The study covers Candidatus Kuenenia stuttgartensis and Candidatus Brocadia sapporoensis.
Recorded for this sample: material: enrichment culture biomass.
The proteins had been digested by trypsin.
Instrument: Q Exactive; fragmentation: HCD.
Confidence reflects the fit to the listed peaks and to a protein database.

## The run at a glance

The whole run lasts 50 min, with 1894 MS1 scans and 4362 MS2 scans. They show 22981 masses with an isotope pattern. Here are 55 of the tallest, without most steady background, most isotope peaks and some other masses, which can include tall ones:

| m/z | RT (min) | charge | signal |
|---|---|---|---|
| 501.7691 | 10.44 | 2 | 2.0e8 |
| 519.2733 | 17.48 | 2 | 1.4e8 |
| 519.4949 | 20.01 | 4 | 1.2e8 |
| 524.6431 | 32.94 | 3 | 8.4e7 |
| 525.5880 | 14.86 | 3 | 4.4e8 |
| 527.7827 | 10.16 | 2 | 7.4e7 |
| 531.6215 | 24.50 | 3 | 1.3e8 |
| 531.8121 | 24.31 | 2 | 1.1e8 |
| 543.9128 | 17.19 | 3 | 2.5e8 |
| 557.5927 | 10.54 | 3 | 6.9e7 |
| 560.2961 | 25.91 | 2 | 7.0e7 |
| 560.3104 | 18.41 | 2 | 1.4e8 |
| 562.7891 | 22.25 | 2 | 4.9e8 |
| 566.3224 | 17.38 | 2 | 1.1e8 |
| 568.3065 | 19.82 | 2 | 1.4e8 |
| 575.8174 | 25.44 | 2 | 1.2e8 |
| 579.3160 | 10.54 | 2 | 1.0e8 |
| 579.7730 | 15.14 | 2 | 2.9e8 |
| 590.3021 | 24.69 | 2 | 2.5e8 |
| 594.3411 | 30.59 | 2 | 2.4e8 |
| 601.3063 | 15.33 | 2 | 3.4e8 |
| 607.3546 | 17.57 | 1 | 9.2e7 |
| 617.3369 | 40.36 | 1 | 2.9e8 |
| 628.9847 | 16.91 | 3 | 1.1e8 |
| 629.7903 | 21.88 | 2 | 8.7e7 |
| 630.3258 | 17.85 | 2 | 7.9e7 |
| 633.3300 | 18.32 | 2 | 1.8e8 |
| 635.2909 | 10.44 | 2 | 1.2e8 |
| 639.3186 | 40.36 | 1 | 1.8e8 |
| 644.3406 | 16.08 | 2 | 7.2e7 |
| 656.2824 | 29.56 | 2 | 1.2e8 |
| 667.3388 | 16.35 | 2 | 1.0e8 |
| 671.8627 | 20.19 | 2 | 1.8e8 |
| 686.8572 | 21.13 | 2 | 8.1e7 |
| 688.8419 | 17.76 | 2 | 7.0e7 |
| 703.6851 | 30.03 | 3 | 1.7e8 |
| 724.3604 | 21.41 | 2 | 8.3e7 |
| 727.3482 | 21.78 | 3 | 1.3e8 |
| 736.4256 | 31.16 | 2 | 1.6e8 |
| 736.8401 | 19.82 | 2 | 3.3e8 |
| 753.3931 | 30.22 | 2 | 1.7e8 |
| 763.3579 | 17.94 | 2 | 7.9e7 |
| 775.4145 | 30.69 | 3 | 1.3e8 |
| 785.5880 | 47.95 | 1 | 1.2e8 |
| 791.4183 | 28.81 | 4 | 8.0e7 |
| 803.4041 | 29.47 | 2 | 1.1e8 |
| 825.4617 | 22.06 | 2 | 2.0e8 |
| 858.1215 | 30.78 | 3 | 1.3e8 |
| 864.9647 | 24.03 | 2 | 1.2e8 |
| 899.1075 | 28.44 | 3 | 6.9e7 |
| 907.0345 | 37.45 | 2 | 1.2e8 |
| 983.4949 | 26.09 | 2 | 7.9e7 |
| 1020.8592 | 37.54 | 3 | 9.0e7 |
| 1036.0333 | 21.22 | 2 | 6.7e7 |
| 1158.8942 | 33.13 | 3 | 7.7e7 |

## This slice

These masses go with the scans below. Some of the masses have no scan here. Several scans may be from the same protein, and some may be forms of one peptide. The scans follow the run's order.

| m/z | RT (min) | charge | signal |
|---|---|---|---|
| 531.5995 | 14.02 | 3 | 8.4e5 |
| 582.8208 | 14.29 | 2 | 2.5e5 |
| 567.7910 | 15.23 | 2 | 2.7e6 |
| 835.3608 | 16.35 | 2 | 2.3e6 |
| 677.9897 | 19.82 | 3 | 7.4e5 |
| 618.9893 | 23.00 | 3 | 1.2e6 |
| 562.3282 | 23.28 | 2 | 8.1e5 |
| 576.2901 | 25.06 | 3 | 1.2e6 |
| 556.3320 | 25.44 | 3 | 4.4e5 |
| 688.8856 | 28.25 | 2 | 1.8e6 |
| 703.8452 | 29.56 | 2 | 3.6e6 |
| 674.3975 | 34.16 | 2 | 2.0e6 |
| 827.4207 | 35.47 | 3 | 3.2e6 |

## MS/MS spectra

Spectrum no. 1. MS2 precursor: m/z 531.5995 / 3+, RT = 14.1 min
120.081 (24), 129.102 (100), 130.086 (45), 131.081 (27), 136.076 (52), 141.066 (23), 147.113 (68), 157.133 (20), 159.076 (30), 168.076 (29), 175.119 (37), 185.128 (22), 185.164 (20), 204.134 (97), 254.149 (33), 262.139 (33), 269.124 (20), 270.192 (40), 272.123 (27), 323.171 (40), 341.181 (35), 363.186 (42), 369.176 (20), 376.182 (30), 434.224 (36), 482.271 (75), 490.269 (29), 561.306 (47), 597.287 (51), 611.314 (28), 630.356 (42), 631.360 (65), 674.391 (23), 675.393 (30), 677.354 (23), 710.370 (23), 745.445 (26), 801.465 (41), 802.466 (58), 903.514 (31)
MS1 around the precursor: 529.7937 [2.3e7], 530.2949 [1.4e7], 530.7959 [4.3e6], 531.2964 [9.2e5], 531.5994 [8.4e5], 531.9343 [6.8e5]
Assignment: RLPDENGTIYATDK
Certainty: firm, 99%
Ion assignments: y1-H2O+ 129.102; y1-NH3+ 130.086; Y immonium 136.076; y1+ 147.113; b3-H2O++ 175.119; y2+ 262.139; b2+ 270.192; y3+ 363.186; y4+ 434.224; b4+ 482.271; y5+ 597.287; b5+ 611.314; y6+ 710.370

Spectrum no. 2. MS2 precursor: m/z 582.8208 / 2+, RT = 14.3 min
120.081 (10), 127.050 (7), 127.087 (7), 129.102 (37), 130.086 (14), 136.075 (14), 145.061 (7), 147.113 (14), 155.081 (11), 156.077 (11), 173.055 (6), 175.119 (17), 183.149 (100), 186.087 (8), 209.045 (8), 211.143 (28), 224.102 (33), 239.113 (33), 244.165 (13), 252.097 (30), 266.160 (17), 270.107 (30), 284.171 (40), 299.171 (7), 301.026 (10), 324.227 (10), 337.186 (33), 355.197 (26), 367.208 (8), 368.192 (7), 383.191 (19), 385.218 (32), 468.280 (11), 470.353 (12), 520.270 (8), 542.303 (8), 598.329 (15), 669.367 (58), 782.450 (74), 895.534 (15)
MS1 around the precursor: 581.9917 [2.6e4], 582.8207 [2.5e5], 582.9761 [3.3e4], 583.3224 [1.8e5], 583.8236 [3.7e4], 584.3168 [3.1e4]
Assignment: N(deam)GPILANVTHK
Certainty: firm, 98%
Ion assignments: internal-GP-CO 127.087; y1-H2O+ 129.102; y1-NH3+ 130.086; a2+ 145.061; y1+ 147.113; internal-GP 155.081; b2+ 173.055; internal-PI-CO 183.149; internal-AN 186.087; internal-PI 211.143; internal-TH 239.113; b3-H2O+ 252.097; y2-H2O+ 266.160; b3+ 270.107; y2+ 284.171; internal-LAN 299.171; internal-PIL 324.227; a4+ 355.197; y3-H2O+ 367.208; y3-NH3+ 368.192; b4+ 383.191; y3+ 385.218; y5+ 598.329; y6+ 669.367; y7+ 782.450; y8+ 895.534

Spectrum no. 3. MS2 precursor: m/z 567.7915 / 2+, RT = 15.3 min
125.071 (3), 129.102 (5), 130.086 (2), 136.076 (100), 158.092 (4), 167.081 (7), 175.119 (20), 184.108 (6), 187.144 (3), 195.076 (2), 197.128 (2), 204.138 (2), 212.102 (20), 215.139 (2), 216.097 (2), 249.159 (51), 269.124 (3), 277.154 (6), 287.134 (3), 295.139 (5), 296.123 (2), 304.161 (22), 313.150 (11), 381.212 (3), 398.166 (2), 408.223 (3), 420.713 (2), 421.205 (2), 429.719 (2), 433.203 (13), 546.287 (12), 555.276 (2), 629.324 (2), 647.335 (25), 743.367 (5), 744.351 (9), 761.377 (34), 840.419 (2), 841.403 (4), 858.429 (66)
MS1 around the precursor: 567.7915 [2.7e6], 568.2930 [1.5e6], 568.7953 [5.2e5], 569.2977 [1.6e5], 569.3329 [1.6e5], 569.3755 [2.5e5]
Assignment: YLPNTLEER
Certainty: firm, 99%
Ion assignments: Y immonium 136.076; y1-NH3+ 158.092; y1+ 175.119; internal-PN-CO 184.108; internal-TL-CO 187.144; internal-TL-H2O 197.128; internal-PN 212.102; internal-TL 215.139; internal-NT 216.097; a2+ 249.159; b2+ 277.154; y2-NH3+ 287.134; internal-PNT-H2O 295.139; y2+ 304.161; internal-PNT 313.150; y7-H2O++ 420.713; y7-NH3++ 421.205; y7++ 429.719; y3+ 433.203; y4+ 546.287; internal-PNTLE 555.276; y5-H2O+ 629.324; y5+ 647.335; y6-H2O+ 743.367; y6-NH3+ 744.351; y6+ 761.377; y7-H2O+ 840.419; y7-NH3+ 841.403; y7+ 858.429

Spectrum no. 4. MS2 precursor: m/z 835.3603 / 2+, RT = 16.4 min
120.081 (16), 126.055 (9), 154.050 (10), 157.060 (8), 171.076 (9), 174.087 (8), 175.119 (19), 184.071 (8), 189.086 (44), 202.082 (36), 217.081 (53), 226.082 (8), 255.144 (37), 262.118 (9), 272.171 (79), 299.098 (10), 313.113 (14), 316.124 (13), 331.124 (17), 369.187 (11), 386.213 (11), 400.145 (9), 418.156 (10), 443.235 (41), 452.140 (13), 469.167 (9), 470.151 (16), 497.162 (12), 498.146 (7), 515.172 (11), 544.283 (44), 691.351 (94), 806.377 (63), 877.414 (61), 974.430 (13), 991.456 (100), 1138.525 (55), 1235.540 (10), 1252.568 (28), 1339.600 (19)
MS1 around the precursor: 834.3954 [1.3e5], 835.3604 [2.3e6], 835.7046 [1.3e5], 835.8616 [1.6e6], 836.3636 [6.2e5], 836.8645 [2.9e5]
Assignment: SENSNFNADFTGNPR
Certainty: firm, 99%
Ion assignments: F immonium 120.081; internal-NS-CO 174.087; y1+ 175.119; internal-NS-H2O 184.071; a2+ 189.086; internal-NS 202.082; b2+ 217.081; y2-NH3+ 255.144; internal-NF 262.118; y2+ 272.171; b3-H2O+ 313.113; internal-NSN 316.124; b3+ 331.124; y3-NH3+ 369.187; y3+ 386.213; b4-H2O+ 400.145; b4+ 418.156; y4+ 443.235; b5-NH3+ 515.172; y5+ 544.283; y6+ 691.351; y7+ 806.377; y8+ 877.414; y9-NH3+ 974.430; y9+ 991.456; y10+ 1138.525; y11-NH3+ 1235.540; y11+ 1252.568; y12+ 1339.600

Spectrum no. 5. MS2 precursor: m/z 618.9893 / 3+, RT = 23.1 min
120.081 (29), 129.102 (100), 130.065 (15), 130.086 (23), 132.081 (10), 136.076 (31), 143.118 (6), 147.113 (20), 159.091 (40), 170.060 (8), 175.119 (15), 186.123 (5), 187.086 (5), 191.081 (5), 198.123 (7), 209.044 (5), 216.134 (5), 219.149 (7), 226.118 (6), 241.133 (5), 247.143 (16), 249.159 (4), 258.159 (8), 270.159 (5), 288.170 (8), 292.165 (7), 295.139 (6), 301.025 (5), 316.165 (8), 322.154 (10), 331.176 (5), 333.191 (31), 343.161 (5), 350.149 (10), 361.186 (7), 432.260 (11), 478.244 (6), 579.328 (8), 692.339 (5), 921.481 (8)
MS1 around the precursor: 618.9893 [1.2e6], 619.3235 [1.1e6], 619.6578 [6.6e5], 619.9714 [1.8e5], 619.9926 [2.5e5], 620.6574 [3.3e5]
Assignment: KYWVDNKENVFVWK
Certainty: firm, 99%
Ion assignments: F immonium 120.081; y1-H2O+ 129.102; y1-NH3+ 130.086; Y immonium 136.076; y1+ 147.113; W immonium 159.091; internal-VF-CO 219.149; internal-VF 247.143; b2+ 292.165; y2-NH3+ 316.165; internal-YW-CO 322.154; y2+ 333.191; internal-ENV 343.161; internal-YW 350.149; internal-NVF 361.186; y3+ 432.260; b3+ 478.244; y4+ 579.328; b5+ 692.339; y7+ 921.481

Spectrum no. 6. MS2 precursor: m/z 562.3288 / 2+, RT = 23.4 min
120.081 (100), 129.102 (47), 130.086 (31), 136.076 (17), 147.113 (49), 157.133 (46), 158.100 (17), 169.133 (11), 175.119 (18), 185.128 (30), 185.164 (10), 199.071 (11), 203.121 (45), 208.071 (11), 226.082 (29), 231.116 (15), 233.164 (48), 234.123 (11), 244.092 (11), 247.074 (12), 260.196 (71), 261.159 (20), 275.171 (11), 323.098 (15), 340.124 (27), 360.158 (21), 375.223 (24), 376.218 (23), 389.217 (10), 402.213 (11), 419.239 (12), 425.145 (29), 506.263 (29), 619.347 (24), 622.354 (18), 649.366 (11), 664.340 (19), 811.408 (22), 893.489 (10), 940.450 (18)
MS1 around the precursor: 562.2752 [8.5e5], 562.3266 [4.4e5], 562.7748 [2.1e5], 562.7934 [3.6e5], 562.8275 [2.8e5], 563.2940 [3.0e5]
Assignment: FIQIFVTGAK
Certainty: firm, 99%
Ion assignments: F immonium 120.081; y1-H2O+ 129.102; y1-NH3+ 130.086; y1+ 147.113; a2+ 233.164; b2+ 261.159; y3+ 275.171; y4+ 376.218; b3+ 389.217; y6+ 622.354; b5+ 649.366

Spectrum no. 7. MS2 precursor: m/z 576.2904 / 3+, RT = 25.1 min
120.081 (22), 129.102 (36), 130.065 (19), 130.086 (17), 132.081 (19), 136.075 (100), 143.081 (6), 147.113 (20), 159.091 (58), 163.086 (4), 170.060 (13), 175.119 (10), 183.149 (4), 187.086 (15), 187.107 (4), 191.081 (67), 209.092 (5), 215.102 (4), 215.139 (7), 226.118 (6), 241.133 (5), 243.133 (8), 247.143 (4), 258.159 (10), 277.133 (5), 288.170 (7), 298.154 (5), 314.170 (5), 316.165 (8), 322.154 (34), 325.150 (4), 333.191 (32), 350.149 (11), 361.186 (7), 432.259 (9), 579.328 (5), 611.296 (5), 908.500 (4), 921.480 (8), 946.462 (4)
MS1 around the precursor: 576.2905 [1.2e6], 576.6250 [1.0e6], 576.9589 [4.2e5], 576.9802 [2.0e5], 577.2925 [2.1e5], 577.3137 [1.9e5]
Relative to scan 5, this peptide measures about 128.10 Da lighter. Shared peaks include scan 5's y1+, y2+, y3+, y4+ and y7+. Shifted by that mass: scan 5's b3+ to 350.149 (b2+ here).
Assignment: YWVDNKENVFVWK
Certainty: firm, 98%
Ion assignments: F immonium 120.081; y1-H2O+ 129.102; y1-NH3+ 130.086; Y immonium 136.075; y1+ 147.113; W immonium 159.091; internal-VD-CO 187.107; internal-VD 215.102; internal-VF 247.143; y2-NH3+ 316.165; a2+ 322.154; y2+ 333.191; b2+ 350.149; internal-NVF 361.186; y3+ 432.259; y4+ 579.328; y7+ 921.480

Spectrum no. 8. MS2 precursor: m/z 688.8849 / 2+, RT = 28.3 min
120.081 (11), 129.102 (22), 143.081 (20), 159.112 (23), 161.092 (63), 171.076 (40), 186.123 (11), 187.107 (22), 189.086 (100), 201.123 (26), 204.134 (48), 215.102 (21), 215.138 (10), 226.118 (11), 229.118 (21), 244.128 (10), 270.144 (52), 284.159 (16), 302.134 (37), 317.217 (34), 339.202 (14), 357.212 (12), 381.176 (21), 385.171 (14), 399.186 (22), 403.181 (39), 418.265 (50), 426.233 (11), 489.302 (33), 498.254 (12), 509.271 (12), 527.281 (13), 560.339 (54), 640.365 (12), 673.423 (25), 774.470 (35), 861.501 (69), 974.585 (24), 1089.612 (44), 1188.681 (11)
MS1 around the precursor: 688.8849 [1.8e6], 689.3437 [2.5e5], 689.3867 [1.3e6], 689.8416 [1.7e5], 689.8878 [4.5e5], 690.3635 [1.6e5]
Assignment: TSVDLSTIAATLGK
Certainty: firm, 99%
Ion assignments: y1-H2O+ 129.102; internal-AA 143.081; a2+ 161.092; b2-H2O+ 171.076; y2-H2O+ 186.123; y2-NH3+ 187.107; b2+ 189.086; internal-LS 201.123; y2+ 204.134; internal-VD 215.102; internal-TI 215.138; internal-AAT-H2O 226.118; internal-DL 229.118; internal-AAT 244.128; b3-H2O+ 270.144; internal-SVD 302.134; y3+ 317.217; internal-TIAA 357.212; b4-H2O+ 385.171; b4+ 403.181; y4+ 418.265; y5+ 489.302; b5-H2O+ 498.254; y6+ 560.339; y7+ 673.423; y8+ 774.470; y9+ 861.501; y10+ 974.585; y11+ 1089.612; y12+ 1188.681

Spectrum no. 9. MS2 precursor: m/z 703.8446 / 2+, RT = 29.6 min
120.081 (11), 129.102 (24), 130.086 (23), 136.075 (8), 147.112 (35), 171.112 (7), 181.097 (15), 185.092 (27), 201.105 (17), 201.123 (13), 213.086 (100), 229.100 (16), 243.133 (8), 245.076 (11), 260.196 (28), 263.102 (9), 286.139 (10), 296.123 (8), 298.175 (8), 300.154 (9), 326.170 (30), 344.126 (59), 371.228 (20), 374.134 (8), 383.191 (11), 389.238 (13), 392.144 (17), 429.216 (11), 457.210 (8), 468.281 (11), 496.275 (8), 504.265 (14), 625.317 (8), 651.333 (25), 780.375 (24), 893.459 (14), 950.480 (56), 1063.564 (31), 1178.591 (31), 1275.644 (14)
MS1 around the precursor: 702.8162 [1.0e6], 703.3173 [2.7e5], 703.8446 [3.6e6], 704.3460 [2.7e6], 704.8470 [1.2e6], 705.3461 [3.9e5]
Assignment: MPDLGLEFDEIK
Certainty: firm, 99%
Ion assignments: F immonium 120.081; y1-H2O+ 129.102; y1-NH3+ 130.086; y1+ 147.112; internal-LG 171.112; internal-PD-CO 185.092; a2+ 201.105; internal-PD 213.086; b2+ 229.100; internal-LE 243.133; internal-DE 245.076; y2+ 260.196; internal-FD 263.102; internal-DLG 286.139; internal-GLE 300.154; internal-PDL 326.170; b3+ 344.126; y3-H2O+ 371.228; internal-EFD-H2O 374.134; internal-PDLG 383.191; y3+ 389.238; internal-EFD 392.144; a4+ 429.216; b4+ 457.210; internal-PDLGL 496.275; y4+ 504.265; internal-PDLGLE 625.317; y5+ 651.333; y6+ 780.375; y7+ 893.459; y8+ 950.480; y9+ 1063.564; y10+ 1178.591; y11+ 1275.644

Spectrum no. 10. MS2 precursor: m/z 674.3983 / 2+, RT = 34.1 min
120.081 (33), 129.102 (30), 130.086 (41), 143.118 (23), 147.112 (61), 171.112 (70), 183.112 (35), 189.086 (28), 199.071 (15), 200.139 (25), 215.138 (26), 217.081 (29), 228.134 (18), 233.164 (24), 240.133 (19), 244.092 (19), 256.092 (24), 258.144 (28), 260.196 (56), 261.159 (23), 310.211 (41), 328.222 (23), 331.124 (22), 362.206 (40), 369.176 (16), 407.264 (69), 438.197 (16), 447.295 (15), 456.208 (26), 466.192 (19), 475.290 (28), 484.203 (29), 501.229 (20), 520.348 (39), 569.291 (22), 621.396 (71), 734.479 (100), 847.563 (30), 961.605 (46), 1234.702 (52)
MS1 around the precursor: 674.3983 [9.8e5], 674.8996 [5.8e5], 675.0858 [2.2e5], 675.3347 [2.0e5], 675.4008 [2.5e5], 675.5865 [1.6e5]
Assignment: IGSENILTLFIK
Certainty: firm, 99%
Ion assignments: F immonium 120.081; y1-H2O+ 129.102; y1-NH3+ 130.086; a2+ 143.118; y1+ 147.112; b2+ 171.112; internal-SE-CO 189.086; internal-SE-H2O 199.071; internal-NI-CO 200.139; internal-LT 215.138; internal-SE 217.081; internal-NI 228.134; internal-LF-CO 233.164; b3-H2O+ 240.133; internal-EN 244.092; b3+ 258.144; y2+ 260.196; internal-LF 261.159; internal-ILT-H2O 310.211; internal-ILT 328.222; internal-SEN 331.124; internal-TLF 362.206; b4-H2O+ 369.176; y3+ 407.264; internal-LTLF 475.290; b5-NH3+ 484.203; b5+ 501.229; y4+ 520.348; y5+ 621.396; y6+ 734.479; y7+ 847.563; y8+ 961.605; y11+ 1234.702

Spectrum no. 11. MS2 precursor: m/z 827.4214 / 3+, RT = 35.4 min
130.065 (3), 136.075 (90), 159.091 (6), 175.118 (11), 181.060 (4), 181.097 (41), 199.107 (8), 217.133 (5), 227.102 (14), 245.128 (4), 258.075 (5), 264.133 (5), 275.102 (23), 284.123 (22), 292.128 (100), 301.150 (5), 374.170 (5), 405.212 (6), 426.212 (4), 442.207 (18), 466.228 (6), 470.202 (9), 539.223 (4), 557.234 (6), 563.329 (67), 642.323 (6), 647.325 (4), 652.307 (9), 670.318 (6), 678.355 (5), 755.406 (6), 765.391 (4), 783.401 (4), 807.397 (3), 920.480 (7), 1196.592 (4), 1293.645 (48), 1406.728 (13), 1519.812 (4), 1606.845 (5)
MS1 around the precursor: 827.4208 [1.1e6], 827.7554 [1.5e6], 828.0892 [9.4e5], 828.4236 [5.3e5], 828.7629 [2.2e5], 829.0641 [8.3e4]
Assignment: YQIPEGWSILPFELEDPYKR
Certainty: firm, 99%
Ion assignments: Y immonium 136.075; W immonium 159.091; y1+ 175.118; internal-PE-CO 199.107; internal-PF-CO 217.133; internal-PE 227.102; internal-PF 245.128; a2+ 264.133; b2-NH3+ 275.102; internal-PEG 284.123; b2+ 292.128; internal-PFE 374.170; b3+ 405.212; internal-PEGW 470.202; internal-PEGWS 557.234; y4+ 563.329; y10++ 647.325; b6-H2O+ 670.318; y5+ 678.355; y6+ 807.397; y7+ 920.480; y9+ 1196.592; y10+ 1293.645; y11+ 1406.728; y12+ 1519.812; y13+ 1606.845

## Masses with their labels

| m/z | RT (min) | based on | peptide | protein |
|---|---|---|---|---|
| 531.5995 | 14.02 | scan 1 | RLPDENGTIYATDK | CRISPR-associated protein Csh2 (Q1Q0Z6) |
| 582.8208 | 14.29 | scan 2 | N(deam)GPILANVTHK | Hypothetical (Tetraheme) protein (Q1PZE9) |
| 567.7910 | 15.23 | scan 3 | YLPNTLEER | CRISPR-associated protein Csh2 (Q1Q0Z6) |
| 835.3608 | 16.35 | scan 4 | SENSNFNADFTGNPR | CRISPR-associated protein Csh2 (Q1Q0Z6) |
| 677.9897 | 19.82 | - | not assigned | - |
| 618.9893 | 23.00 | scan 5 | KYWVDNKENVFVWK | CRISPR-associated protein Csh2 (Q1Q0Z6) |
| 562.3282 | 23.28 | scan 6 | FIQIFVTGAK | argJ |
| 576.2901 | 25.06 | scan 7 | YWVDNKENVFVWK | CRISPR-associated protein Csh2 (Q1Q0Z6) |
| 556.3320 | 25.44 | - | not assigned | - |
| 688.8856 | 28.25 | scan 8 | TSVDLSTIAATLGK | CRISPR-associated protein Csh2 (Q1Q0Z6) |
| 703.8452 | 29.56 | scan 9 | MPDLGLEFDEIK | Hypothetical (Tetraheme) protein (Q1PZE9) |
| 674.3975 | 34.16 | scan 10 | IGSENILTLFIK | CRISPR-associated protein Csh2 (Q1Q0Z6) |
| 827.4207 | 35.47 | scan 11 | YQIPEGWSILPFELEDPYKR | Hypothetical (Tetraheme) protein (Q1PZE9) |

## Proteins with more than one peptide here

- Scans 1, 3, 4, 5, 7, 8 and 10: 7 peptides of CRISPR-associated protein Csh2 (KSMBR1_2764, Q1Q0Z6, Kuenenia stuttgartiensis). These scans cover residues 30-58, 66-79, 88-96, 242-253 and 278-291 of its 326 residues.
- Scans 2, 9 and 11: 3 peptides of Hypothetical (Tetraheme) protein (KSMBR1_1463, Q1PZE9, Kuenenia stuttgartiensis). These scans cover residues 49-68, 71-81 and 103-114 of its 500 residues.